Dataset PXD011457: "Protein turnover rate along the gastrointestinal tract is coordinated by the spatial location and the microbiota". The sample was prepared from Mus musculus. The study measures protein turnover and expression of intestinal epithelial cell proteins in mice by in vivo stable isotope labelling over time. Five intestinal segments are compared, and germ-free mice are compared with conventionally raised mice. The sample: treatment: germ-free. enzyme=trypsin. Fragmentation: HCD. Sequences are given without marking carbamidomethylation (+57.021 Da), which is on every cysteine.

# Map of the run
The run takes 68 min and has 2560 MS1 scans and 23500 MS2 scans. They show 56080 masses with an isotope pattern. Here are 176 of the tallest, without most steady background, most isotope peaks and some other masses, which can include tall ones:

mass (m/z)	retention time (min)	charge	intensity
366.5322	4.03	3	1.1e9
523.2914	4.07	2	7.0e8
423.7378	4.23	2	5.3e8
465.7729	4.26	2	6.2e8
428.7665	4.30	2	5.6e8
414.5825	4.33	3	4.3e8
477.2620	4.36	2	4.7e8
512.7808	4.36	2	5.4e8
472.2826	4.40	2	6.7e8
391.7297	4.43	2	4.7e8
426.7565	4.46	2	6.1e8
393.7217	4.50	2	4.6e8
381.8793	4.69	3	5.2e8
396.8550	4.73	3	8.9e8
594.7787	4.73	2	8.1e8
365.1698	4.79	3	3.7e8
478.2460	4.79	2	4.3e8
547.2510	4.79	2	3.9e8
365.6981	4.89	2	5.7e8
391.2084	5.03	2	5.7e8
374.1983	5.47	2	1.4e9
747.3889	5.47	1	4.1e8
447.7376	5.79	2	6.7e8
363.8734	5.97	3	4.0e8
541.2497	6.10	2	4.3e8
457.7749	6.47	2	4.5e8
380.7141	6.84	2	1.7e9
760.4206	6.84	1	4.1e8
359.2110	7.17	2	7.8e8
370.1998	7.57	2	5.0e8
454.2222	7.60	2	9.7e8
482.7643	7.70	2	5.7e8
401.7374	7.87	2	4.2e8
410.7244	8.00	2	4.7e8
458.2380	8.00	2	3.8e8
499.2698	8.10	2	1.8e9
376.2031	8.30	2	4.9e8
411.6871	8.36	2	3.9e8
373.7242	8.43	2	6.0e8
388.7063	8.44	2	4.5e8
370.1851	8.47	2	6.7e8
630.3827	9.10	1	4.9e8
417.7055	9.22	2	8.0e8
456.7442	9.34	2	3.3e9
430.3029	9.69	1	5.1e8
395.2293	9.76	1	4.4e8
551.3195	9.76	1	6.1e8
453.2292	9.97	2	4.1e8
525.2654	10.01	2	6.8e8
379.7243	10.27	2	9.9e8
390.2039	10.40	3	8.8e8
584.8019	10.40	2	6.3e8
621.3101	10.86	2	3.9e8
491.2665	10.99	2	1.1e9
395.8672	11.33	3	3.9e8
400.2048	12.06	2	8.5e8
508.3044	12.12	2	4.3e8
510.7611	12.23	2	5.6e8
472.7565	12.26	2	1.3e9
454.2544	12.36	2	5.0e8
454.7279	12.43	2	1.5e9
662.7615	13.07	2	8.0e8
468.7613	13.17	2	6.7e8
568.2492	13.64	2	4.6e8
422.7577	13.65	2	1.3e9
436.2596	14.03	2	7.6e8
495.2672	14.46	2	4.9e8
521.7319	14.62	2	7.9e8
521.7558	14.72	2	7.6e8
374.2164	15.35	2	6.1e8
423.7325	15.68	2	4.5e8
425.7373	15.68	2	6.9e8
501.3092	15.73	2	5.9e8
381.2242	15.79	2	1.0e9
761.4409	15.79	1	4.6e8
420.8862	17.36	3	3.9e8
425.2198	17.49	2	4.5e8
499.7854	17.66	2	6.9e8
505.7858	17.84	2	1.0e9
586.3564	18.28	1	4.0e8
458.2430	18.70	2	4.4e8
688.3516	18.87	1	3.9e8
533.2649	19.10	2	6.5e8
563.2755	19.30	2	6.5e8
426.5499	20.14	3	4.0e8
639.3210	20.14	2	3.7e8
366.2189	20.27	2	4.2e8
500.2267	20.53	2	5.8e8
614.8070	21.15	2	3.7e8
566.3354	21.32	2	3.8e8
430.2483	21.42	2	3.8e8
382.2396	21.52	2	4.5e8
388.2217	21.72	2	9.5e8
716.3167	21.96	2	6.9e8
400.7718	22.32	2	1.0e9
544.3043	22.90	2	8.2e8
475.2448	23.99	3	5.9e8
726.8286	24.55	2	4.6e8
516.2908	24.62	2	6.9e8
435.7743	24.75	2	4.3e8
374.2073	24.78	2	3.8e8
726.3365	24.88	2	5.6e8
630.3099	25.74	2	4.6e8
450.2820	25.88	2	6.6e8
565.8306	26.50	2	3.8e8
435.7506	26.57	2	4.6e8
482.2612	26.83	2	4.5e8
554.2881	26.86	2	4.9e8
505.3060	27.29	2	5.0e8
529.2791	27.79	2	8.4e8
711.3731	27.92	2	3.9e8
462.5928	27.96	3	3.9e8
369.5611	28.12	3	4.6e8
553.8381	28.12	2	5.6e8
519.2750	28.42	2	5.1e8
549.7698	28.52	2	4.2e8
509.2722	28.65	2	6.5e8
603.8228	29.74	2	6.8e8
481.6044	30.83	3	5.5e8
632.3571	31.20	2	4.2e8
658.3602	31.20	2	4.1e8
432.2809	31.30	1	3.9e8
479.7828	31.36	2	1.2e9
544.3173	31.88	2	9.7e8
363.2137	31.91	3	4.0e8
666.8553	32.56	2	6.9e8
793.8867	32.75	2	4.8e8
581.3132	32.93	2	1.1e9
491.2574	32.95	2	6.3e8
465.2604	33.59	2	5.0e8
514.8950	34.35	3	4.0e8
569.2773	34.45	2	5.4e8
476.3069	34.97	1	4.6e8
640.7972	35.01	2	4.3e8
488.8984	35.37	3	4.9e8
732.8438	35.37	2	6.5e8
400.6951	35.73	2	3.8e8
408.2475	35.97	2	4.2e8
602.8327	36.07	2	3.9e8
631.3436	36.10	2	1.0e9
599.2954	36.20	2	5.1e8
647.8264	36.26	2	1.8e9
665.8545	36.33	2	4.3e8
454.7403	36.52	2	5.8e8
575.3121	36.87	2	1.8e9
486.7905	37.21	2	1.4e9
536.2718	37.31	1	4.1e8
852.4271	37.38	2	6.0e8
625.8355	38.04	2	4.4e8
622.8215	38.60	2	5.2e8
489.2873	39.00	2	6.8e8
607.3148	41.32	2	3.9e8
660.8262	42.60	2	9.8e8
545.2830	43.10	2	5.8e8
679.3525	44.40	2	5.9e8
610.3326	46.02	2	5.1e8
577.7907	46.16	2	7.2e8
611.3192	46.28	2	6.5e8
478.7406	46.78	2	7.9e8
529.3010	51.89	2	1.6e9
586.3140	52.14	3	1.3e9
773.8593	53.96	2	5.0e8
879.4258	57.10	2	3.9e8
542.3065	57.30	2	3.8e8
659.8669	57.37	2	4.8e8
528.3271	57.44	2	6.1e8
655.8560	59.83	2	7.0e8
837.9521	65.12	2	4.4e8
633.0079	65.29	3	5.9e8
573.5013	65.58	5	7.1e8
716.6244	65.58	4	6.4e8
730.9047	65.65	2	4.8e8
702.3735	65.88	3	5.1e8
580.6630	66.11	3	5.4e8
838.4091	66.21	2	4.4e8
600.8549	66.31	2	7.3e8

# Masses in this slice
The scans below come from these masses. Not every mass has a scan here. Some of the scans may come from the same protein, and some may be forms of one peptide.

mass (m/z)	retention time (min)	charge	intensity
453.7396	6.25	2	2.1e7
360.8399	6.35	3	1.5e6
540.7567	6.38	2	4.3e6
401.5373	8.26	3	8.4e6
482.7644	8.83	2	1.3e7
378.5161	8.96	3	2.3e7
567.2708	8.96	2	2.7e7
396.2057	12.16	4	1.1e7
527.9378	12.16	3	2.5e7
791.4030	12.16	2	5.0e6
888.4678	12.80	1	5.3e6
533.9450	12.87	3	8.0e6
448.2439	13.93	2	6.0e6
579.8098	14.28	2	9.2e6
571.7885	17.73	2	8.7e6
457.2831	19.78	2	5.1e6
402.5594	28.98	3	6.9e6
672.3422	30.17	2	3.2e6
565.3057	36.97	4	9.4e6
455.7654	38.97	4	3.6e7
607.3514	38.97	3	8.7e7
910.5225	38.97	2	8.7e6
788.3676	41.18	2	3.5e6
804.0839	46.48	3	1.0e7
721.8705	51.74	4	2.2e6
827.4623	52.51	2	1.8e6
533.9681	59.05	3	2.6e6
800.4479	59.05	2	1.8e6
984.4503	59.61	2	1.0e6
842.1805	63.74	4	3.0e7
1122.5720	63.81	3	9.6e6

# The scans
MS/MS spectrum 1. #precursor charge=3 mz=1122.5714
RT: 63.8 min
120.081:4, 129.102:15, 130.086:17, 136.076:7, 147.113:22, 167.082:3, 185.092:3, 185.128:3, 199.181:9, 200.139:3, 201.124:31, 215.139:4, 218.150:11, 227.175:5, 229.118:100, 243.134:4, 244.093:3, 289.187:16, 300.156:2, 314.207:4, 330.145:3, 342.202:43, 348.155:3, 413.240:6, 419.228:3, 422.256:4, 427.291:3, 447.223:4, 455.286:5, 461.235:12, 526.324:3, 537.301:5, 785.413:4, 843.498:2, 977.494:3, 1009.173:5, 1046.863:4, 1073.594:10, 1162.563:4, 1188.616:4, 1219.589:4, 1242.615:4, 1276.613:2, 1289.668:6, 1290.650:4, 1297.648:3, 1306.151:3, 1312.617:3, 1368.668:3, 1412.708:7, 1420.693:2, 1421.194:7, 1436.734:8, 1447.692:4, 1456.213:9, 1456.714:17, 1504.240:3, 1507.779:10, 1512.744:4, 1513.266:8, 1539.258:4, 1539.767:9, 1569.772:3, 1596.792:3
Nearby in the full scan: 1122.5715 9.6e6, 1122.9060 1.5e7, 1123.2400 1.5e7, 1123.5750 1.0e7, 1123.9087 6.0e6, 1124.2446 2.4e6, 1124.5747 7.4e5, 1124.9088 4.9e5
Peak assignments: imm F at 120.081 | y(1)-H2O at 129.102 | y(1)-NH3 at 130.086 | imm Y at 136.076 | y(1) at 147.113 | internal PS-H2O at 167.082 | internal PS at 185.092 | internal IA at 185.128 | internal II-CO at 199.181 | y(2)-H2O at 200.139 | a(2) at 201.124 | internal EI-CO at 215.139 | y(2) at 218.150 | internal II at 227.175 | b(2) at 229.118 | internal EI at 243.134 | internal DQ at 244.093 | y(3) at 289.187 | internal TTP at 300.156 | a(3) at 314.207 | internal PSY-H2O at 330.145 | b(3) at 342.202 | internal PSY at 348.155 | internal VAFT at 419.228 | y(8)(2+) at 422.256 | a(4) at 427.291 | internal PSYV at 447.223 | b(4) at 455.286 | y(5) at 461.235 | b(5) at 526.324 | y(10)(2+) at 537.301 | y(8) at 843.498 | y(18)(2+) at 977.494 | y(10) at 1073.594 | y(11) at 1188.616 | y(12) at 1289.668 | y(24)-NH3(2+) at 1297.648 | y(24)(2+) at 1306.151 | b(13) at 1412.708 | y(26)(2+) at 1420.693 | y(13) at 1436.734 | y(27)-NH3(2+) at 1447.692 | y(27)(2+) at 1456.213 | y(27)(2+) M+1 at 1456.714 | y(28)-NH3(2+) at 1504.240 | y(14) at 1507.779 | y(28)(2+) at 1512.744 | b(28)(2+) at 1539.258 | b(28)(2+) M+1 at 1539.767 | b(15) at 1596.792
Peptide matches: {"VEIIANDQGNRTTPSYVAFTDTERLIGDAAK": "confident, 99%"}
From: Heat shock cognate 71 kDa protein (Hspa8, P63017) (or a close relative)

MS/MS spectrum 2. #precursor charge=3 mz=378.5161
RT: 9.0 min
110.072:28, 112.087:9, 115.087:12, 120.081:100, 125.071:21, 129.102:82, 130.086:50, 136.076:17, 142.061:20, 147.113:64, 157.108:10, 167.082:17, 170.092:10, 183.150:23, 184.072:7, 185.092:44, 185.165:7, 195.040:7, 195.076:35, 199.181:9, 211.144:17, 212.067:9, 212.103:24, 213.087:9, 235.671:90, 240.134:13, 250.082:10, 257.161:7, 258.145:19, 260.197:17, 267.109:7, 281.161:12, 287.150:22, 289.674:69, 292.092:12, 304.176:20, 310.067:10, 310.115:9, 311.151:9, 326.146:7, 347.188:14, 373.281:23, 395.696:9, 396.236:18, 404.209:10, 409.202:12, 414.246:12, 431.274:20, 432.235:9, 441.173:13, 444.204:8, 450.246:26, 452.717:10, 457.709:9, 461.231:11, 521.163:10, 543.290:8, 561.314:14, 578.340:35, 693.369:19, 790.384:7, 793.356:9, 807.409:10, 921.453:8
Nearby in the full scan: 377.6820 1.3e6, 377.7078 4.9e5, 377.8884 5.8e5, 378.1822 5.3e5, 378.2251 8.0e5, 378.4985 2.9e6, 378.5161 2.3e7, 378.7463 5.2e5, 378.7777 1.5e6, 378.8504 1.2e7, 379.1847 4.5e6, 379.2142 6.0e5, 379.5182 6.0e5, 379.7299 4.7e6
Peak assignments: imm R-NH3 at 112.087 | imm F at 120.081 | y(1)-H2O at 129.102 | y(1)-NH3 at 130.086 | y(1) at 147.113 | a(2) at 185.092 | b(2)-H2O at 195.076 | internal PN at 212.103 | b(2) at 213.087 | y(2)-H2O at 257.161 | y(2)-NH3 at 258.145 | y(4)-NH3(2+) at 281.161 | y(4)(2+) at 289.674 | internal FR at 304.176 | internal PNN at 326.146 | y(5)(2+) at 347.188 | y(6)-NH3(2+) at 395.696 | y(6)(2+) at 404.209 | y(3)-NH3 at 414.246 | y(3) at 431.274 | internal FRQ at 432.235 | b(4) at 441.173 | y(7)-NH3(2+) at 452.717 | y(7)(2+) at 461.231 | y(4)-NH3 at 561.314 | y(4) at 578.340 | y(5) at 693.369 | y(6)-NH3 at 790.384 | y(6) at 807.409 | y(7) at 921.453
Peptide matches: {"DPNNDFRQK": "confident, 99%"}
From: Thioredoxin domain-containing protein 17 (Txndc17, Q9CQM5)

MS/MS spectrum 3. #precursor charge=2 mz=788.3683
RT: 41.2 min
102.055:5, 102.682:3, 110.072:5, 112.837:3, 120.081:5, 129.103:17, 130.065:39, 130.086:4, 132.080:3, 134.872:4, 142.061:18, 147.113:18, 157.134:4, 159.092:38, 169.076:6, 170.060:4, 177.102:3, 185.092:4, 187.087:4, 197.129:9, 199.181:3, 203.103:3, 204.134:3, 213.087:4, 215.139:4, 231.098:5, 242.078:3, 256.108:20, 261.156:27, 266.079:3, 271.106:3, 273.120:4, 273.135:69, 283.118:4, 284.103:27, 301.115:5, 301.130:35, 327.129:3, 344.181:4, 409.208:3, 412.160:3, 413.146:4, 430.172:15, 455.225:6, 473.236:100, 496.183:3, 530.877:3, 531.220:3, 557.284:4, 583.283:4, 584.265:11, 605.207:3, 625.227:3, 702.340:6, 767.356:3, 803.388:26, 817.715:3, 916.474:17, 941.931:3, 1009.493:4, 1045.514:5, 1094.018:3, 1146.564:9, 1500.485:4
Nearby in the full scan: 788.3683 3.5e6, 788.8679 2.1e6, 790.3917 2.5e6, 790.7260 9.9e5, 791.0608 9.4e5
Peak assignments: imm E at 102.055 | y(1)-H2O at 129.103 | y(1)-NH3 at 130.086 | y(1) at 147.113 | imm W at 159.092 | internal PD-CO at 185.092 | internal IT-H2O at 197.129 | internal TT at 203.103 | y(2) at 204.134 | internal PD at 213.087 | internal IT at 215.139 | internal ET at 231.098 | y(3) at 261.156 | a(2) at 273.135 | b(2)-H2O at 283.118 | b(2)-NH3 at 284.103 | b(2) at 301.130 | internal PDGG at 327.129 | internal TEI at 344.181 | b(3)-H2O at 412.160 | b(3)-NH3 at 413.146 | b(3) at 430.172 | y(5)-H2O at 455.225 | y(5) at 473.236 | b(4) at 531.220 | y(6)-H2O at 583.283 | y(6)-NH3 at 584.265 | y(7) at 702.340 | y(8) at 803.388 | y(9) at 916.474 | y(10) at 1045.514 | y(11) at 1146.564
Peptide matches: {"NWETEITTQPDGGK": "probable, 95%"}
From: Tetranectin (Clec3b, P43025)

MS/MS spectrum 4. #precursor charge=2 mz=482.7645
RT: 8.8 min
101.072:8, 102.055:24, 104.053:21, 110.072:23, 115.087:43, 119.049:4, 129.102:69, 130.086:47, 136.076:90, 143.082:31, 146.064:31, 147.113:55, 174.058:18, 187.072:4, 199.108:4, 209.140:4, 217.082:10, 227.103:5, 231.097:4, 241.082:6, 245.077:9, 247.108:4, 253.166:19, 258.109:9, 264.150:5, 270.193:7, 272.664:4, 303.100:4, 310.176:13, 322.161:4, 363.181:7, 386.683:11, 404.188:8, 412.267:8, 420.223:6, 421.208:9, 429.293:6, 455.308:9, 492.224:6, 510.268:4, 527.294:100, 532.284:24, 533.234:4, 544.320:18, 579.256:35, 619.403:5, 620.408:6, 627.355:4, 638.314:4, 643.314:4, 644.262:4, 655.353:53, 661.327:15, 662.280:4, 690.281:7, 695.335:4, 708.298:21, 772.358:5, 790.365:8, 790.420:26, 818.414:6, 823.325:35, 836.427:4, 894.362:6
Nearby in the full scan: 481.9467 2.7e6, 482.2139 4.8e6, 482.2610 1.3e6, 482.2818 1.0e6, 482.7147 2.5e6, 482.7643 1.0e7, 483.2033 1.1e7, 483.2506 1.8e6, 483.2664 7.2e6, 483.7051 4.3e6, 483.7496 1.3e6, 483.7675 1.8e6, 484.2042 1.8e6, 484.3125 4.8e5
Peak assignments: imm Q at 101.072 | internal AA-CO at 115.087 | y(1)-H2O at 129.102 | y(1)-NH3 at 130.086 | imm Y at 136.076 | internal AA at 143.082 | y(1) at 147.113 | internal AD at 187.072 | b(2)-NH3 at 253.166 | internal AAD at 258.109 | b(5)(2+) at 264.150 | b(2) at 270.193 | y(2) at 310.176 | b(4) at 412.267 | y(3)-H2O at 420.223 | y(3)-NH3 at 421.208 | b(5)-NH3 at 510.268 | b(5) at 527.294 | a(6) at 627.355 | b(6) at 655.353 | y(6) at 695.335 | a(7) at 790.420 | b(7) at 818.414
Peptide matches: {"LRAADQYK": "confident, 98%"}
From: Fatty acid synthase (Fasn, P19096)

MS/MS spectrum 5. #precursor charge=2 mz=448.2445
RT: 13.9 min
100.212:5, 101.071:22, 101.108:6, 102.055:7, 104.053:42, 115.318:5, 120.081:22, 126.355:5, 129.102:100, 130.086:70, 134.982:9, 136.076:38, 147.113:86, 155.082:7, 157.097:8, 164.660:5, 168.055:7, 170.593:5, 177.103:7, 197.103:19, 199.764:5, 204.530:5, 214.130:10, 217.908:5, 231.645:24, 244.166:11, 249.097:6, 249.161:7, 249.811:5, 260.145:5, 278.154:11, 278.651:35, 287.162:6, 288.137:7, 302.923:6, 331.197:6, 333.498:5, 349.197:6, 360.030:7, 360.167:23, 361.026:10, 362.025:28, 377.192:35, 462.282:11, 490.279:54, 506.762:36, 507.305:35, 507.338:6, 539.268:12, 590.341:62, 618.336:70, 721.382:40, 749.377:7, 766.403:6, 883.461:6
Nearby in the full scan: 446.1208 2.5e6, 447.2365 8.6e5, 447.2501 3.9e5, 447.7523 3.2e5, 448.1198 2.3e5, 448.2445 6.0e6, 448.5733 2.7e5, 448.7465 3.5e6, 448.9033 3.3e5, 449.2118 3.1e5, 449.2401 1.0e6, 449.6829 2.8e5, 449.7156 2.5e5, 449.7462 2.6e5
Peak assignments: imm Q at 101.071 | imm K at 101.108 | imm M at 104.053 | y(1)-H2O at 129.102 | y(1)-NH3 at 130.086 | imm Y at 136.076 | y(1) at 147.113 | b(2)-NH3 at 197.103 | b(2) at 214.130 | y(2)-H2O at 260.145 | y(2) at 278.154 | a(3) at 349.197 | b(3)-NH3 at 360.167 | b(3) at 377.192 | a(4) at 462.282 | b(4) at 490.279 | a(5) at 590.341 | b(5) at 618.336 | a(6) at 721.382 | b(6) at 749.377
Peptide matches: {"GRYLQMK": "likely, 80%"}
From: Cytosolic acyl coenzyme A thioester hydrolase (Acot7, Q91V12), if the peptide is right

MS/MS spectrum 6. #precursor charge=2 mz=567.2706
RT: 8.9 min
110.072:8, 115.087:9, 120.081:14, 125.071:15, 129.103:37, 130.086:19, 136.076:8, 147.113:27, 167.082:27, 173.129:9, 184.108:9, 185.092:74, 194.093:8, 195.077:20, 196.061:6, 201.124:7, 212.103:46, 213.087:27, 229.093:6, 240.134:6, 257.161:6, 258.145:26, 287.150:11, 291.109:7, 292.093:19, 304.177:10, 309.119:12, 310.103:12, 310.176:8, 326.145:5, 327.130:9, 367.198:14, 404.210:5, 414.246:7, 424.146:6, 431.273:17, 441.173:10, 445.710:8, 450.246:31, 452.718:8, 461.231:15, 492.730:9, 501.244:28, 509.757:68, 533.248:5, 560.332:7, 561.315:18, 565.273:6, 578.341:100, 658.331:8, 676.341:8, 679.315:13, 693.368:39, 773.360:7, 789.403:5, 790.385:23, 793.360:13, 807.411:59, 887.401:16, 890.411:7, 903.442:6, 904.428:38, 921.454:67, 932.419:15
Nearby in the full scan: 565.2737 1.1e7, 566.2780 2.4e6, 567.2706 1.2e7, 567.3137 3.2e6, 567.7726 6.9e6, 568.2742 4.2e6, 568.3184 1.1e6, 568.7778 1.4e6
Same neutral mass as scan 2, in a different charge state and at about the same time. The peaks in common include scan 2's y(1), y(3), y(4), y(5), y(6), y(6)(2+), y(7) and y(7)(2+).
Peak assignments: imm F at 120.081 | y(1)-H2O at 129.103 | y(1)-NH3 at 130.086 | y(1) at 147.113 | internal PN-CO at 184.108 | a(2) at 185.092 | b(2)-H2O at 195.077 | internal PN at 212.103 | b(2) at 213.087 | internal NN at 229.093 | y(2)-H2O at 257.161 | y(2)-NH3 at 258.145 | internal FR at 304.177 | b(3)-H2O at 309.119 | b(3)-NH3 at 310.103 | internal PNN at 326.145 | b(3) at 327.130 | y(6)(2+) at 404.210 | y(3)-NH3 at 414.246 | b(4)-NH3 at 424.146 | y(3) at 431.273 | b(4) at 441.173 | y(7)-NH3(2+) at 452.718 | y(7)(2+) at 461.231 | y(8)-NH3(2+) at 501.244 | y(8)(2+) at 509.757 | internal NDFR at 533.248 | y(4)-H2O at 560.332 | y(4)-NH3 at 561.315 | y(4) at 578.341 | y(5)-NH3 at 676.341 | y(5) at 693.368 | y(6)-H2O at 789.403 | y(6)-NH3 at 790.385 | y(6) at 807.411 | y(7)-H2O at 903.442 | y(7)-NH3 at 904.428 | y(7) at 921.454
Peptide matches: {"DPNNDFRQK": "confident, 99%"}
From: Thioredoxin domain-containing protein 17 (Txndc17, Q9CQM5)

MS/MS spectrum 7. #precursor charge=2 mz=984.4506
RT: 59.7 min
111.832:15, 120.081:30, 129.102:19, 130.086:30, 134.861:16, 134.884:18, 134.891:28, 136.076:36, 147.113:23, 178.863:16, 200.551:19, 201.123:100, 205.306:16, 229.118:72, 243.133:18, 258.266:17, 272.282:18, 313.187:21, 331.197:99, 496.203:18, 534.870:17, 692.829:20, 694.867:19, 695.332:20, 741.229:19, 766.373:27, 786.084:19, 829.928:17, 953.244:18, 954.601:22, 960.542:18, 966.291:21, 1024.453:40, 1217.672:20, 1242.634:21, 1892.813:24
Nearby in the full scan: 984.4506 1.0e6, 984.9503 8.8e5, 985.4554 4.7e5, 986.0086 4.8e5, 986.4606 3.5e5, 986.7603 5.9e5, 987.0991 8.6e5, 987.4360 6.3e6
Peak assignments: y(1)-H2O at 129.102 | y(1)-NH3 at 130.086 | imm Y at 136.076 | y(1) at 147.113 | a(2) at 201.123 | b(2) at 229.118 | internal EL at 243.133 | y(3)-H2O at 313.187 | y(3) at 331.197 | y(6) at 695.332 | y(7) at 766.373 | y(9) at 1024.453
Peptide matches: {"DLDNMELIEEAYSNPSK": "probable, 90%"}
From: Protein mono-ADP-ribosyltransferase PARP12 (Parp12, Q8BZ20)

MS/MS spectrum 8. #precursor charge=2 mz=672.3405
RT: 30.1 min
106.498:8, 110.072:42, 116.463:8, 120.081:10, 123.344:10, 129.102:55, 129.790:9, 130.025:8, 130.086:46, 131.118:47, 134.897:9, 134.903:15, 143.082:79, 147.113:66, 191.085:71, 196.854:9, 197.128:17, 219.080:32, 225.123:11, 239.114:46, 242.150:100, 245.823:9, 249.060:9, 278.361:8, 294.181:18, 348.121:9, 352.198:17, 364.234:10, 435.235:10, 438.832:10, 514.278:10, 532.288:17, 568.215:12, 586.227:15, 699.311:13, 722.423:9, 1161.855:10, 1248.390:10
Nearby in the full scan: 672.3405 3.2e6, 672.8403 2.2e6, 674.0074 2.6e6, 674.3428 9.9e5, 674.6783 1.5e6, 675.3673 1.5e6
Peak assignments: imm H at 110.072 | imm F at 120.081 | y(1)-H2O at 129.102 | y(1)-NH3 at 130.086 | y(1) at 147.113 | a(2) at 191.085 | b(2) at 219.080 | internal TH at 239.114 | y(2) at 294.181 | b(3) at 348.121 | internal THI at 352.198 | internal HII at 364.234 | y(4)-H2O at 514.278 | y(4) at 532.288 | b(5)-H2O at 568.215 | b(5) at 586.227 | b(6) at 699.311
Peptide matches: {"SMETHIIHTFK": "confident, 99%"}
From: Riboflavin kinase (Rfk, Q8CFV9)

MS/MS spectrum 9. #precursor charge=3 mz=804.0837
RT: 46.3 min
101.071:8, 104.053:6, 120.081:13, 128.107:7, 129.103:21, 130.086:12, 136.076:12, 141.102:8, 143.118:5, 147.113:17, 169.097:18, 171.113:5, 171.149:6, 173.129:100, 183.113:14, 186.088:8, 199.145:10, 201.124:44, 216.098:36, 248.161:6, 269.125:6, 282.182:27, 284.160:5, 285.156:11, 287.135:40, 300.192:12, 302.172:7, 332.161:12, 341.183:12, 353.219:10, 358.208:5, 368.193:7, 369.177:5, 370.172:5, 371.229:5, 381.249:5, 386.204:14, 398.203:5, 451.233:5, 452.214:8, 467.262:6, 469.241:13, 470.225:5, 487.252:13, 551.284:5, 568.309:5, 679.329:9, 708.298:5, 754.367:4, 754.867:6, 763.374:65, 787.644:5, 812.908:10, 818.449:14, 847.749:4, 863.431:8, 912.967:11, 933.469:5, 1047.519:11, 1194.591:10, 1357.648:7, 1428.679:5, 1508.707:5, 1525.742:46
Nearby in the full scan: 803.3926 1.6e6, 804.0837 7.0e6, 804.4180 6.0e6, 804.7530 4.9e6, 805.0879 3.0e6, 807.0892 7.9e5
Peak assignments: imm Q at 101.071 | imm F at 120.081 | y(1)-H2O at 129.103 | y(1)-NH3 at 130.086 | imm Y at 136.076 | internal PA-CO at 141.102 | internal AV-CO at 143.118 | y(1) at 147.113 | internal PA at 169.097 | internal AV at 171.113 | internal VV-CO at 171.149 | a(2) at 173.129 | b(2)-H2O at 183.113 | internal NA at 186.088 | internal VV at 199.145 | b(2) at 201.124 | internal TN at 216.098 | y(2) at 248.161 | internal TNA-H2O at 269.125 | internal VVT-H2O at 282.182 | b(3)-H2O at 284.160 | internal NAV at 285.156 | internal TNA at 287.135 | internal VVT at 300.192 | b(3) at 302.172 | internal PAY at 332.161 | internal AVVT at 371.229 | internal VTNA at 386.204 | b(4)-H2O at 398.203 | b(5)-H2O at 469.241 | b(5)-NH3 at 470.225 | b(5) at 487.252 | b(6)-H2O at 568.309 | y(11)(2+) at 679.329 | internal PAYFND at 708.298 | y(13)-H2O(2+) at 754.367 | y(13)-NH3(2+) at 754.867 | y(13)(2+) at 763.374 | y(14)(2+) at 812.908 | y(7) at 818.449 | y(15)(2+) at 863.431 | y(16)(2+) at 912.967 | y(8) at 933.469 | y(9) at 1047.519 | y(10) at 1194.591 | y(11) at 1357.648 | y(12) at 1428.679 | y(13)-NH3 at 1508.707 | y(13) at 1525.742
Peptide matches: {"TVTNAVVTVPAYFNDSQRQATK": "confident, 99%"}
From: Heat shock cognate 71 kDa protein (Hspa8, P63017)

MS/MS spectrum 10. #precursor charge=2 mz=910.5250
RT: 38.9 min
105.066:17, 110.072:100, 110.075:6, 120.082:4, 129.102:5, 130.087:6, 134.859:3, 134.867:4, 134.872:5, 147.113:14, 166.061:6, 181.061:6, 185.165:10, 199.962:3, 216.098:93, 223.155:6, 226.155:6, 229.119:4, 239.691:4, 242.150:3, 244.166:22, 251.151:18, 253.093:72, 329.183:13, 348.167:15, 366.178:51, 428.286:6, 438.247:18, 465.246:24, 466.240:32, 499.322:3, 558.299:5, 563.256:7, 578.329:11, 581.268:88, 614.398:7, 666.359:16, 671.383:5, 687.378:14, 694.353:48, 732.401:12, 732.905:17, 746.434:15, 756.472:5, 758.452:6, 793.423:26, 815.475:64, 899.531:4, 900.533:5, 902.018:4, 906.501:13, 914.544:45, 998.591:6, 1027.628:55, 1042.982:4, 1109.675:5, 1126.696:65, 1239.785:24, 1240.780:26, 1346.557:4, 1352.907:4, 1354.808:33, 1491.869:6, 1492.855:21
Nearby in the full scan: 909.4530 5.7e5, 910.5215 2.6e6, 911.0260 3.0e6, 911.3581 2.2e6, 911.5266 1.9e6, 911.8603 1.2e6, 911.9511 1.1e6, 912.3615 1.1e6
Peak assignments: imm H at 110.072 | y(1)-H2O at 129.102 | y(1)-NH3 at 130.087 | y(1) at 147.113 | b(2) at 216.098 | internal IH-CO at 223.155 | y(2)-H2O at 226.155 | internal DI at 229.119 | internal QI at 242.150 | y(2) at 244.166 | internal IH at 251.151 | internal HD at 253.093 | b(3) at 329.183 | internal IHD at 366.178 | a(4) at 438.247 | internal HDIV at 465.246 | b(4) at 466.240 | b(5)-H2O at 563.256 | b(5) at 581.268 | y(5) at 614.398 | a(6) at 666.359 | b(6) at 694.353 | b(14)(2+) at 732.401 | b(14)(2+) M+1 at 732.905 | y(14)(2+) at 746.434 | y(7) at 758.452 | b(7) at 793.423 | y(8) at 815.475 | parent-NH3(2+) at 902.018 | b(8) at 906.501 | y(9) at 914.544 | y(10) at 1027.628 | y(11)-NH3 at 1109.675 | y(11) at 1126.696 | y(12) at 1239.785 | y(12) M+1 at 1240.780 | y(13) at 1354.808 | y(14) at 1491.869
Peptide matches: {"SQIHDIVLVGGSTRIPK": "confident, 99%"}
From: Heat shock cognate 71 kDa protein (Hspa8, P63017)

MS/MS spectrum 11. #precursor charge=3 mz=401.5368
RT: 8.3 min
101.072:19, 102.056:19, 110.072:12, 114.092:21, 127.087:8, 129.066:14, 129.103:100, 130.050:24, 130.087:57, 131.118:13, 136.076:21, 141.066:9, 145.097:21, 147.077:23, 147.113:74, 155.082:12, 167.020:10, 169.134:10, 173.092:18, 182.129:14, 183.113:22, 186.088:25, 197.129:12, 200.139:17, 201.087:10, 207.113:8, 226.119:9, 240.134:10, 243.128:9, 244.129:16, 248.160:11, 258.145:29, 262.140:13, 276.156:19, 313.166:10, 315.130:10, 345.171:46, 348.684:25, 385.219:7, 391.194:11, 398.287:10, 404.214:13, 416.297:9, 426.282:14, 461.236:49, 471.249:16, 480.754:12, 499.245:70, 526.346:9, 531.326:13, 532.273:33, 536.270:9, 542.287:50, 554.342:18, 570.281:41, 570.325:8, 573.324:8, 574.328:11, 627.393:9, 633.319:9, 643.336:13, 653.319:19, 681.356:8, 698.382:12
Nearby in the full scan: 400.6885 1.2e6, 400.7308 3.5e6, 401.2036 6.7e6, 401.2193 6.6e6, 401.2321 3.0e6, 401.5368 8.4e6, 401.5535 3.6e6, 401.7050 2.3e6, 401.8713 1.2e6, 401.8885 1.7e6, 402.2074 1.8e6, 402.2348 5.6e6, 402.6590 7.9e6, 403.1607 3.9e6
Peak assignments: imm E at 102.056 | y(1)-H2O at 129.103 | y(1)-NH3 at 130.087 | y(1) at 147.113 | internal AGG at 186.088 | internal PGA at 226.119 | internal ATA at 244.129 | y(2)-H2O at 258.145 | y(2) at 276.156 | internal GGAE at 315.130 | b(3) at 345.171 | b(9)-H2O(2+) at 391.194 | y(4) at 404.214 | y(5) at 461.236 | a(5) at 471.249 | b(5) at 499.245 | y(6) at 532.273 | a(6) at 542.287 | b(6) at 570.281 | y(7) at 633.319 | b(7)-H2O at 653.319
Peptide matches: {"RMGPGATAGGAEK": "confident, 99%"}
From: Ras-related protein Rab-1A (Rab1a, P62821)

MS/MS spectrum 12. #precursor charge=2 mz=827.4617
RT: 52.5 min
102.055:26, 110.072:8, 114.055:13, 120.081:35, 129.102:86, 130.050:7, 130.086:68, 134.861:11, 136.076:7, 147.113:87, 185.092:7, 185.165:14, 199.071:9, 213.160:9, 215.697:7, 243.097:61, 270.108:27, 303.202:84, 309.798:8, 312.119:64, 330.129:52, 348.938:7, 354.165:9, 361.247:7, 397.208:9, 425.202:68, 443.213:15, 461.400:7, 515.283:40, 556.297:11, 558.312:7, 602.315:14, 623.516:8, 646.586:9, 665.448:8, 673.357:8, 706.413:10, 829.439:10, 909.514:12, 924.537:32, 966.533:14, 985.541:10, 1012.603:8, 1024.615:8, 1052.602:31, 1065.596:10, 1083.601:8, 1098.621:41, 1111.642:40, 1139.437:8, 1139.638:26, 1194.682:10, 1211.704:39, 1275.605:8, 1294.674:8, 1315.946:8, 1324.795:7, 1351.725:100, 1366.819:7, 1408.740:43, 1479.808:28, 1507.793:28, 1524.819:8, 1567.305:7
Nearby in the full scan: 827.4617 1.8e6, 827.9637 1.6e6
Peak assignments: imm E at 102.055 | b(1) at 114.055 | y(1)-H2O at 129.102 | y(1)-NH3 at 130.086 | y(1) at 147.113 | internal SP at 185.092 | b(2) at 243.097 | internal PDG at 270.108 | y(3) at 303.202 | b(3)-H2O at 312.119 | b(3) at 330.129 | b(4)-H2O at 425.202 | b(4) at 443.213 | y(5) at 515.283 | b(5) at 556.297 | y(6) at 602.315 | y(13)(2+) at 706.413 | y(8) at 829.439 | b(8) at 924.537 | y(9) at 985.541 | a(9) at 1024.615 | b(9) at 1052.602 | y(10) at 1098.621 | a(10) at 1111.642 | b(10) at 1139.638 | y(11)-NH3 at 1194.682 | y(11) at 1211.704 | y(12) at 1324.795 | b(12) at 1351.725 | b(13) at 1408.740 | a(14) at 1479.808 | b(14) at 1507.793
Peptide matches: {"(+42.01)-AESIIIRVQSPDGVK": "confident, 99%"}
From: Nuclear protein localization protein 4 homolog (Nploc4, P60670)

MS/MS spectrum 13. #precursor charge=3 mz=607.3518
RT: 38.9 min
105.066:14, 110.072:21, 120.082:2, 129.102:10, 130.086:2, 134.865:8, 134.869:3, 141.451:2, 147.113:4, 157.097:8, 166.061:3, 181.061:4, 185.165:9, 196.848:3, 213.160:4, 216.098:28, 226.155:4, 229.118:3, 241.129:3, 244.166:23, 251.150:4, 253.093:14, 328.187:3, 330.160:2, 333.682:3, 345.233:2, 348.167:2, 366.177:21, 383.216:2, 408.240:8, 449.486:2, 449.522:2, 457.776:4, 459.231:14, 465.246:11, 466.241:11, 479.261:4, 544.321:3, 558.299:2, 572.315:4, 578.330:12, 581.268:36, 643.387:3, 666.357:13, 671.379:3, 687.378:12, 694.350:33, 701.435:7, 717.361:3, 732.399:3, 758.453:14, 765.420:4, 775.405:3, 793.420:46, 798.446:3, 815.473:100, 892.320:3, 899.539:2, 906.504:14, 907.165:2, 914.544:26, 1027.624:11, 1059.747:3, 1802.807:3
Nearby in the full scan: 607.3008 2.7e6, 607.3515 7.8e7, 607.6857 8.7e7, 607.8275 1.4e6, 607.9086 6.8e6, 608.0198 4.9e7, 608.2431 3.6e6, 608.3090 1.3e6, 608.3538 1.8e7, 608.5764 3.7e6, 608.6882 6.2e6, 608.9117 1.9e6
Same neutral mass as scan 10, at another charge and at about the same time. Shared peaks include scan 10's b(8), b(14)(2+), y(1), y(2), y(7), y(8), y(9) and y(10).
Peak assignments: imm H at 110.072 | y(1)-H2O at 129.102 | y(1)-NH3 at 130.086 | y(1) at 147.113 | internal VG at 157.097 | internal IV-CO at 185.165 | internal IV at 213.160 | b(2) at 216.098 | y(2)-H2O at 226.155 | internal DI at 229.118 | y(2) at 244.166 | internal IH at 251.150 | internal HD at 253.093 | internal DIV at 328.187 | internal IHD at 366.177 | y(8)(2+) at 408.240 | y(9)(2+) at 457.776 | internal HDIV at 465.246 | b(4) at 466.241 | internal IHDI at 479.261 | b(5) at 581.268 | a(6) at 666.357 | b(6) at 694.350 | y(6) at 701.435 | b(14)(2+) at 732.399 | y(7) at 758.453 | b(7)-H2O at 775.405 | b(7) at 793.420 | y(8)-NH3 at 798.446 | y(8) at 815.473 | b(8) at 906.504 | y(9) at 914.544 | y(10) at 1027.624
Peptide matches: {"SQIHDIVLVGGSTRIPK": "confident, 99%"}
From: Heat shock cognate 71 kDa protein (Hspa8, P63017)

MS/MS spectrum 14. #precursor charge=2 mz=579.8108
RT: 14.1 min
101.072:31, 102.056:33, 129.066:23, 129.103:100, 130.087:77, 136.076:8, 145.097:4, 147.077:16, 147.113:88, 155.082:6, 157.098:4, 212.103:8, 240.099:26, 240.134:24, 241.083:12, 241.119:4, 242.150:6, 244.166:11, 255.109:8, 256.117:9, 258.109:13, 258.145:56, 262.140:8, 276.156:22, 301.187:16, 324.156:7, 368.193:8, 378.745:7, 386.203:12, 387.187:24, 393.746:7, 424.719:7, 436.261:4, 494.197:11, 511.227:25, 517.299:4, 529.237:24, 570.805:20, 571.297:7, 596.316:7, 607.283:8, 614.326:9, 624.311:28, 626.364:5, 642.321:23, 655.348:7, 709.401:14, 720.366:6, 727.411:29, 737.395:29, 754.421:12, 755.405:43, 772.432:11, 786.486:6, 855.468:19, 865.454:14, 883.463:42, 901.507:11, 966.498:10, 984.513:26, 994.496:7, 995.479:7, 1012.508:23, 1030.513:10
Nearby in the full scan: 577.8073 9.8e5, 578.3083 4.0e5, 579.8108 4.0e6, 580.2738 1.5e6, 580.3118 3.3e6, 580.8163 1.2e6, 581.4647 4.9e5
Peak assignments: imm Q at 101.072 | a(1) at 102.056 | y(1)-H2O at 129.103 | y(1)-NH3 at 130.087 | y(1) at 147.113 | b(2)-H2O at 240.099 | b(2)-NH3 at 241.083 | internal LQ at 242.150 | b(4)-H2O(2+) at 256.117 | b(2) at 258.109 | y(2)-H2O at 258.145 | y(2) at 276.156 | y(3)-H2O at 386.203 | y(3)-NH3 at 387.187 | y(6)(2+) at 393.746 | b(4)-H2O at 511.227 | y(4) at 517.299 | b(4) at 529.237 | parent-H2O(2+) at 570.805 | parent-NH3(2+) at 571.297 | a(5) at 614.326 | b(5)-H2O at 624.311 | b(5) at 642.321 | a(6) at 727.411 | b(6)-H2O at 737.395 | b(6) at 755.405 | y(6) at 786.486 | a(7) at 855.468 | b(7)-H2O at 865.454 | b(7) at 883.463 | y(7) at 901.507 | a(8) at 984.513 | b(8)-H2O at 994.496 | b(8)-NH3 at 995.479 | b(8) at 1012.508
Peptide matches: {"EQDRLLQEK": "confident, 99%"}
From: LIM domain only 7 (Lmo7, A0AAQ4VMW3)

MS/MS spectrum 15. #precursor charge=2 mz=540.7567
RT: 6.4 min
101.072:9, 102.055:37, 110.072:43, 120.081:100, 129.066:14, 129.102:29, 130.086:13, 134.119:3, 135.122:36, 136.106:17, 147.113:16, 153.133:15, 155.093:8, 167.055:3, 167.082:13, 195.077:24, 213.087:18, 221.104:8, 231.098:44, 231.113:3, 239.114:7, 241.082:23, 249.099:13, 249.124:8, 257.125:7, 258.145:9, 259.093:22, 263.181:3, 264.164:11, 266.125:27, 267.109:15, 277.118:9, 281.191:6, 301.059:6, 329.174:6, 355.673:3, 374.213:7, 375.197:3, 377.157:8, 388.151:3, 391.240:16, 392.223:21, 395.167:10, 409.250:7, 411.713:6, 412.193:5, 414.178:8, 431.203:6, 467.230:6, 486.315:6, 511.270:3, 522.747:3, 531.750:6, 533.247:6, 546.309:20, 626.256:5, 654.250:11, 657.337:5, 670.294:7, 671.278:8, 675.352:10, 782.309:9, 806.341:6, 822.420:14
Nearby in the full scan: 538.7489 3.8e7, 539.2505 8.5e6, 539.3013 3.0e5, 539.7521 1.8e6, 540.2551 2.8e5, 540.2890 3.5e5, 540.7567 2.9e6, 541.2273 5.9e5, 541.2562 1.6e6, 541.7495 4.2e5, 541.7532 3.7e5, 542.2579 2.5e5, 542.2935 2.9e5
Peak assignments: imm Q at 101.072 | a(1) at 102.055 | imm H at 110.072 | imm F at 120.081 | y(1)-H2O at 135.122 | y(1)-NH3 at 136.106 | y(1) at 153.133 | a(2) at 231.098 | internal EH-CO at 239.114 | b(2)-H2O at 241.082 | internal EH-H2O at 249.099 | internal EF-CO at 249.124 | internal QQ at 257.125 | b(2) at 259.093 | y(2)-H2O at 263.181 | y(2)-NH3 at 264.164 | internal HQ at 266.125 | internal EH at 267.109 | internal EF at 277.118 | y(2) at 281.191 | y(5)-H2O(2+) at 329.174 | internal EHQ-H2O at 377.157 | b(3)-H2O at 388.151 | y(3)-H2O at 391.240 | y(3)-NH3 at 392.223 | internal EHQ at 395.167 | y(3) at 409.250 | y(6)(2+) at 411.713 | internal FEH at 414.178 | y(7)-H2O(2+) at 467.230 | parent-H2O(2+) at 531.750 | y(4) at 546.309 | b(5)-H2O at 654.250 | y(5)-H2O at 657.337 | y(5) at 675.352 | b(6)-H2O at 782.309 | y(6) at 822.420
Peptide matches: {"EEFEHQQK(+6.02)": "confident, 99%"}
From: Heat shock cognate 71 kDa protein (Hspa8, P63017)

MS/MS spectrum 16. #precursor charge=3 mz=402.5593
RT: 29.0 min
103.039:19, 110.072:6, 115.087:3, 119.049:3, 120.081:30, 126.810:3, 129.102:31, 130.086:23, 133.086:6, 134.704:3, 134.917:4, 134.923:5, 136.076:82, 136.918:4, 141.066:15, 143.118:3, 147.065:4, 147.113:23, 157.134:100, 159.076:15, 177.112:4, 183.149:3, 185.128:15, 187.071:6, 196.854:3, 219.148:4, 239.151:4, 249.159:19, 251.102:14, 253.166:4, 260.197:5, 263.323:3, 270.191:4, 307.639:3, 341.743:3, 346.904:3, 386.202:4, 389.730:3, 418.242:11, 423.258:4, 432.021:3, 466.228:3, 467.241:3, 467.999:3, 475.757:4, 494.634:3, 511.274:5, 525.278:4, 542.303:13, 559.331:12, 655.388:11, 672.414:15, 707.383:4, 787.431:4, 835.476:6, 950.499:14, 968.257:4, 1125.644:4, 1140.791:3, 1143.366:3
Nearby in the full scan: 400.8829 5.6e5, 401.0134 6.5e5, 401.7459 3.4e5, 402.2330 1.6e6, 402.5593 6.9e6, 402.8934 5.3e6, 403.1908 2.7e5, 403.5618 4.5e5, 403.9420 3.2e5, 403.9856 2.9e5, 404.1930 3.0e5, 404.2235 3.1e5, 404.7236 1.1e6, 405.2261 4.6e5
Peak assignments: y(1)-H2O at 129.102 | y(1)-NH3 at 130.086 | imm Y at 136.076 | y(1) at 147.113 | a(2) at 157.134 | internal AD-CO at 159.076 | b(2) at 185.128 | internal AD at 187.071 | internal IR at 270.191 | y(3)-NH3 at 386.202 | y(6)(2+) at 418.242 | y(7)-NH3(2+) at 467.241 | y(7)(2+) at 475.757 | y(8)(2+) at 511.274 | y(4)-NH3 at 542.303 | y(4) at 559.331 | y(5)-NH3 at 655.388 | y(5) at 672.414 | y(6) at 835.476 | y(7) at 950.499
Peptide matches: {"ALADYIRQQK": "confident, 99%"}
From: Endoplasmic reticulum resident protein 44 (Erp44, Q9D1Q6)

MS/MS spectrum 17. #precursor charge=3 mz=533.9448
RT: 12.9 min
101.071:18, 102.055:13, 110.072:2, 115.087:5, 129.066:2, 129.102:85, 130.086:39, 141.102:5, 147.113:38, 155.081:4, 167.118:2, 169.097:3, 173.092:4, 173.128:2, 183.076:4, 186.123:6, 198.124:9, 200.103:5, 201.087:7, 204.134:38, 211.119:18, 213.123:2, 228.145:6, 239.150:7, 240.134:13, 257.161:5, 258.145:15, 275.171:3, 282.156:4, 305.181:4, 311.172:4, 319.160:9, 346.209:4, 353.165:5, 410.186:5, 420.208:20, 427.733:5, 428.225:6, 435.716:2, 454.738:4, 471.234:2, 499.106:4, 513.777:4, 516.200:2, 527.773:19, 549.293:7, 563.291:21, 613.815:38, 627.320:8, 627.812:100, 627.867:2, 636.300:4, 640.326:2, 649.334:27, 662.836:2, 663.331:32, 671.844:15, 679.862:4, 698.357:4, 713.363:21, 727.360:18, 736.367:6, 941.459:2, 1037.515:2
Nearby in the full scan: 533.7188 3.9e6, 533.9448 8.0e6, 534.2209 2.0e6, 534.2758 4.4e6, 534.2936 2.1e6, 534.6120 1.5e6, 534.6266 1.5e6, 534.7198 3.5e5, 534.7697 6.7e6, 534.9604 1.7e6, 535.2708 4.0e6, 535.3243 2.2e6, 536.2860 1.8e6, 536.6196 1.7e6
Peak assignments: imm Q at 101.071 | imm E at 102.055 | y(1)-H2O at 129.102 | y(1)-NH3 at 130.086 | y(1) at 147.113 | internal AE-CO at 173.092 | internal AE-H2O at 183.076 | internal AQ at 200.103 | internal AE at 201.087 | b(2)-NH3 at 211.119 | b(2) at 228.145 | y(2)-H2O at 257.161 | y(2)-NH3 at 258.145 | y(2) at 275.171 | b(3)-NH3 at 282.156 | y(3) at 346.209 | b(8)(2+) at 427.733 | b(4) at 428.225 | b(9)-NH3(2+) at 454.738 | b(10)(2+) at 527.773 | b(11)(2+) at 563.291 | b(6) at 627.320 | b(12)(2+) at 627.812 | b(13)(2+) at 663.331 | b(7) at 698.357 | b(14)(2+) at 727.360 | b(10)-NH3 at 1037.515
Peptide matches: {"ARAEAQARAEAEAQK": "confident, 99%"}
From: LIM domain only 7 (Lmo7, A0AAQ4VMW3)

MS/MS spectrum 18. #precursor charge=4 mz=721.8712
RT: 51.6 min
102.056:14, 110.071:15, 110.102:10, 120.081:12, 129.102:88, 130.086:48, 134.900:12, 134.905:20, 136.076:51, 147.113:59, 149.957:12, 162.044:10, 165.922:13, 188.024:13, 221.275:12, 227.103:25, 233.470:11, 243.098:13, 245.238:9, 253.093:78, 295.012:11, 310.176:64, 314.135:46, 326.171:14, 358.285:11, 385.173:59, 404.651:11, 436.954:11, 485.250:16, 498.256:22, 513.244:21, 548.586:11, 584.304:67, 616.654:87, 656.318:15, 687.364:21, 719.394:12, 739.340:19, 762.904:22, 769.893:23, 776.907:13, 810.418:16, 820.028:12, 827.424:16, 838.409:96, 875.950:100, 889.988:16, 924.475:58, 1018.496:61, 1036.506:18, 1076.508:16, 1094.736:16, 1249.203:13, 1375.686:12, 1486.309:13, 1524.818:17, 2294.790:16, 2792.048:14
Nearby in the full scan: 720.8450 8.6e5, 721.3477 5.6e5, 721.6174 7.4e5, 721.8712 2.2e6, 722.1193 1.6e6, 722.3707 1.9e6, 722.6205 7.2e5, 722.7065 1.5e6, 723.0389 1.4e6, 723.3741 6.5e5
Peak assignments: imm E at 102.056 | imm H at 110.071 | imm F at 120.081 | y(1)-H2O at 129.102 | y(1)-NH3 at 130.086 | imm Y at 136.076 | y(1) at 147.113 | internal PE at 227.103 | internal DH at 253.093 | y(2) at 310.176 | internal PES at 314.135 | internal PEV at 326.171 | internal PESA at 385.173 | a(4) at 485.250 | b(4) at 513.244 | y(16)(3+) at 584.304 | y(17)(3+) at 616.654 | y(13)(2+) at 719.394 | b(6) at 739.340 | y(14)(2+) at 762.904 | a(7) at 810.418 | y(15)(2+) at 827.424 | b(7) at 838.409 | y(16)(2+) at 875.950 | y(17)(2+) at 924.475 | b(9)-H2O at 1018.496 | b(9) at 1036.506
Peptide matches: {"LFDHPEVPTPPESASVSRLTQGEVYK via the M+1 peak": "probable, 90%"}
From: Fatty acid synthase (Fasn, P19096)

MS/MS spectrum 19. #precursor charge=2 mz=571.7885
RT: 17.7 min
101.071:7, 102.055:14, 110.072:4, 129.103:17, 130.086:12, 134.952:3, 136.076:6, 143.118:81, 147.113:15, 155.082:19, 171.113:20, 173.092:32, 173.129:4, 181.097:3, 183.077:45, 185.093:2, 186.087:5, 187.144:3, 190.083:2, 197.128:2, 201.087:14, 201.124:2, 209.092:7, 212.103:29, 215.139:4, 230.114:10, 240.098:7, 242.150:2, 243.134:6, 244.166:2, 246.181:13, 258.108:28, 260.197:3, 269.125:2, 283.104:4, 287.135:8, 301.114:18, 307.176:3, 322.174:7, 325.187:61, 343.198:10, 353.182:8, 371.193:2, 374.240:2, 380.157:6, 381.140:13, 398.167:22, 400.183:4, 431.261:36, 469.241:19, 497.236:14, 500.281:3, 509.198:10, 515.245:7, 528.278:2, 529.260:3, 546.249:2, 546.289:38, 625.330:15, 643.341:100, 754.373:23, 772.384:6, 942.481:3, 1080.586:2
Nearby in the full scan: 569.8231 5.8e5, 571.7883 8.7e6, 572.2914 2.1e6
Peak assignments: imm Q at 101.071 | a(1) at 102.055 | y(1)-H2O at 129.103 | y(1)-NH3 at 130.086 | internal GI-CO at 143.118 | y(1) at 147.113 | internal GI at 171.113 | a(2) at 173.092 | b(2)-H2O at 183.077 | internal GQ at 186.087 | b(2) at 201.087 | internal IE-CO at 215.139 | a(3) at 230.114 | b(3)-H2O at 240.098 | internal AGI at 242.150 | internal IE at 243.134 | y(2) at 246.181 | b(3) at 258.108 | internal N(+0.98)GQ at 301.114 | y(6)(2+) at 322.174 | a(4) at 343.198 | b(4)-H2O at 353.182 | b(4) at 371.193 | y(3) at 374.240 | internal PN(+0.98)GQ at 398.167 | internal N(+0.98)GQV at 400.183 | y(4) at 431.261 | internal PN(+0.98)GQV at 497.236 | y(5)-NH3 at 529.260 | y(5) at 546.289 | y(6) at 643.341 | y(7)-H2O at 754.373 | y(7) at 772.384 | y(9) at 942.481
Peptide matches: {"EAGIEPN(+0.98)GQVK": "confident, 99%"}
From: Calmodulin-like protein 4 (Calml4, Q91WQ9)

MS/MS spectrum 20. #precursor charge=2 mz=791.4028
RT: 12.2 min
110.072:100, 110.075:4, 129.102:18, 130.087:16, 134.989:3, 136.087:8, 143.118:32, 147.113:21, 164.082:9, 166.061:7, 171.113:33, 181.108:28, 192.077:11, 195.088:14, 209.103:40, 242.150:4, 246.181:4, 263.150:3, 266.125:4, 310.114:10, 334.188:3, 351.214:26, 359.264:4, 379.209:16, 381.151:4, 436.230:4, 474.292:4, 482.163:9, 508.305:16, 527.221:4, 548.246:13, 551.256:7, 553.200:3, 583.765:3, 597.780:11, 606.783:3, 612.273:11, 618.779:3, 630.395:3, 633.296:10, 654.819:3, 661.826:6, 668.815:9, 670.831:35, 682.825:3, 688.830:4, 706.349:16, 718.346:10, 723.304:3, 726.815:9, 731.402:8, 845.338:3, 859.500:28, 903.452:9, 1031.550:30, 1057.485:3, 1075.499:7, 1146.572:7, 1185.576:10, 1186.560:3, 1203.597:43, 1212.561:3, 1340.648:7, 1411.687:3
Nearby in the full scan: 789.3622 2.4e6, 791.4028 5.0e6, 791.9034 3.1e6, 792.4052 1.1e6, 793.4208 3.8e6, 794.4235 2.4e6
Peak assignments: imm H at 110.072 | y(1)-H2O at 129.102 | y(1)-NH3 at 130.087 | a(2) at 143.118 | y(1) at 147.113 | b(2) at 171.113 | internal AH-CO at 181.108 | internal HG at 195.088 | internal AH at 209.103 | b(3) at 242.150 | y(2) at 246.181 | internal AHG at 266.125 | internal HGD at 310.114 | a(4) at 351.214 | y(3) at 359.264 | b(4) at 379.209 | internal AHGD at 381.151 | b(5) at 436.230 | y(4) at 474.292 | b(6) at 551.256 | b(12)(2+) at 612.273 | y(5) at 630.395 | y(12)-H2O(2+) at 661.826 | b(13)(2+) at 668.815 | y(12)(2+) at 670.831 | y(13)(2+) at 706.349 | b(14)(2+) at 718.346 | b(8) at 723.304 | y(7) at 859.500 | y(9) at 1031.550 | y(10) at 1146.572 | y(11)-H2O at 1185.576 | y(11)-NH3 at 1186.560 | y(11) at 1203.597 | y(12) at 1340.648 | y(13) at 1411.687
Peptide matches: {"AVAHGDGDTQRDLVK": "confident, 99%"}
From: Fatty acid synthase (Fasn, P19096)

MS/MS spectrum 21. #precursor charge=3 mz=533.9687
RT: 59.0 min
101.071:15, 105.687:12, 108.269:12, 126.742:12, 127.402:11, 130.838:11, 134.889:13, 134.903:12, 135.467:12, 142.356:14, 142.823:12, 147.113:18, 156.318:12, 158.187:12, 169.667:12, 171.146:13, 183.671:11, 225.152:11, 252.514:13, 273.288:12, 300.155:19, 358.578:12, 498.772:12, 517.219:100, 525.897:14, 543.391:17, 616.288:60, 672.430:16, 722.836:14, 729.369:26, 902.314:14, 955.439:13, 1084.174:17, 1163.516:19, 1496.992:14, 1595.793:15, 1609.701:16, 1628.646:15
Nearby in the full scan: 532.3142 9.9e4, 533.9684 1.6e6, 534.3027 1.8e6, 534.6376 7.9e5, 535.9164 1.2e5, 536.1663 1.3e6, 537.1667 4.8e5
Peak assignments: imm Q at 101.071 | y(1) at 147.113 | internal EVA at 300.155 | b(4) at 517.219 | y(5) at 543.391 | b(5) at 616.288 | y(6) at 672.430 | b(6) at 729.369
Peptide matches: {"NRMDVLAQEVALLK": "probable, 90%"}
From: Tetranectin (Clec3b, P43025)

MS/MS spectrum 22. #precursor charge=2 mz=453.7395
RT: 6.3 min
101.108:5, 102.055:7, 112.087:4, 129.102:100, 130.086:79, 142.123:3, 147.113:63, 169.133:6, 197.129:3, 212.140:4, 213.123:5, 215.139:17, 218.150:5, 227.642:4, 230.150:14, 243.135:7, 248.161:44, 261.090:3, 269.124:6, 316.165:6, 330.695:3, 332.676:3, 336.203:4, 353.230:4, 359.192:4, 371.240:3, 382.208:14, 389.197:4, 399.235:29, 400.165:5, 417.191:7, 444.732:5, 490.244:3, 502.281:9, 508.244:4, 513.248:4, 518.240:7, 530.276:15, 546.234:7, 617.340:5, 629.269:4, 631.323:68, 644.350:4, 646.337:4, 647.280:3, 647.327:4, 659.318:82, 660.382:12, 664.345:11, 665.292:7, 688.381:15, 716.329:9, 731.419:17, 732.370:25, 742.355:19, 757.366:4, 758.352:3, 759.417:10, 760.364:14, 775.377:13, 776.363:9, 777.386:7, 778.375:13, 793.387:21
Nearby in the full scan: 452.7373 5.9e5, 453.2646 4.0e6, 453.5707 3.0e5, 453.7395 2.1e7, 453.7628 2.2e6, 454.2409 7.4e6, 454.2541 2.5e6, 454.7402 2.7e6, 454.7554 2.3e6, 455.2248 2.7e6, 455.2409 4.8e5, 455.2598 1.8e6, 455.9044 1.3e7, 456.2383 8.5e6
Peak assignments: imm K at 101.108 | imm E at 102.055 | imm R-NH3 at 112.087 | y(1)-H2O at 129.102 | y(1)-NH3 at 130.086 | y(1) at 147.113 | a(2) at 215.139 | y(2)-H2O at 230.150 | b(2) at 243.135 | y(2) at 248.161 | internal ME at 261.090 | y(5)(2+) at 332.676 | y(3)-H2O at 359.192 | a(3) at 371.240 | b(3)-NH3 at 382.208 | b(3) at 399.235 | internal ERM at 417.191 | parent-H2O(2+) at 444.732 | a(4) at 502.281 | y(4) at 508.244 | b(4)-NH3 at 513.248 | internal RMET at 518.240 | b(4) at 530.276 | internal ERME at 546.234 | a(5) at 631.323 | y(5)-H2O at 646.337 | b(5) at 659.318 | y(5) at 664.345 | a(6) at 732.370 | b(6)-H2O at 742.355 | b(6) at 760.364 | y(6)-H2O at 775.377 | y(6)-NH3 at 776.363 | y(6) at 793.387
Peptide matches: {"LERMETK": "confident, 99%"}
From: Cytosolic acyl coenzyme A thioester hydrolase (Acot7, Q91V12)

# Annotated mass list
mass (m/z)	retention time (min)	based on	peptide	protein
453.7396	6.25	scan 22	LERMETK	Acot7
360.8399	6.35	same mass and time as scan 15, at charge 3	EEFEHQQK(+6.02)	Hspa8
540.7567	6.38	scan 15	EEFEHQQK(+6.02)	Hspa8
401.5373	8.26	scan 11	RMGPGATAGGAEK	Rab1a
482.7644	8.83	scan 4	LRAADQYK	Fasn
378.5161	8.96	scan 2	DPNNDFRQK	Txndc17
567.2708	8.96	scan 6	DPNNDFRQK	Txndc17
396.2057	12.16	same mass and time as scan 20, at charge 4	AVAHGDGDTQRDLVK	Fasn
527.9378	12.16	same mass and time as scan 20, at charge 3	AVAHGDGDTQRDLVK	Fasn
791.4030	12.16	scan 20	AVAHGDGDTQRDLVK	Fasn
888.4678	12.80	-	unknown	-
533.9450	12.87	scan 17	ARAEAQARAEAEAQK	Lmo7
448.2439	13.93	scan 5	GRYLQMK (uncertain)	Acot7, if the peptide is right
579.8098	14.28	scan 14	EQDRLLQEK	Lmo7
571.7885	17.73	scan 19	EAGIEPN(+0.98)GQVK	Calml4
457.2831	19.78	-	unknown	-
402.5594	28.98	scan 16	ALADYIRQQK	Erp44
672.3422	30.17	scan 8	SMETHIIHTFK	Rfk
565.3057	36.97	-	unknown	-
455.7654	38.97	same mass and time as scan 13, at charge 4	SQIHDIVLVGGSTRIPK	Hspa8
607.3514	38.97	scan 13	SQIHDIVLVGGSTRIPK	Hspa8
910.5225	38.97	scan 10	SQIHDIVLVGGSTRIPK	Hspa8
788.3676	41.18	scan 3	NWETEITTQPDGGK	Clec3b
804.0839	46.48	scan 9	TVTNAVVTVPAYFNDSQRQATK	Hspa8
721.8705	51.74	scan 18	LFDHPEVPTPPESASVSRLTQGEVYK via the M+1 peak	Fasn
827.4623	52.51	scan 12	(+42.01)-AESIIIRVQSPDGVK	Nploc4
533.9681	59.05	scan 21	NRMDVLAQEVALLK	Clec3b
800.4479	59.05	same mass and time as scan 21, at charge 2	NRMDVLAQEVALLK	Clec3b
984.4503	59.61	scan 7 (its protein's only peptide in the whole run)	DLDNMELIEEAYSNPSK	Parp12 (rests on one peptide)
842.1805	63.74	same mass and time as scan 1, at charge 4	VEIIANDQGNRTTPSYVAFTDTERLIGDAAK	Hspa8 (or a close relative)
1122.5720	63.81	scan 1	VEIIANDQGNRTTPSYVAFTDTERLIGDAAK	Hspa8 (or a close relative)

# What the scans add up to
- Scans 1, 9, 10, 13 and 15: 4 peptides of Heat shock cognate 71 kDa protein (Hspa8, P63017). These scans cover residues 26-56, 138-159, 329-345 and 590-597 of its 646 residues. 1 of the peptides could also come from a close relative.
- Scans 3 and 21: 2 peptides of Tetranectin (Clec3b, P43025). These scans cover residues 49-62 and 156-169 of its 202 residues.
- Scans 4, 18 and 20: 3 peptides of Fatty acid synthase (Fasn, P19096). These scans cover residues 968-993, 2109-2123 and 2420-2427 of its 2504 residues.
- Scans 14 and 17: 2 peptides of LIM domain only 7 (Lmo7, A0AAQ4VMW3). These scans cover residues 1248-1256 and 1395-1409 of its 1713 residues.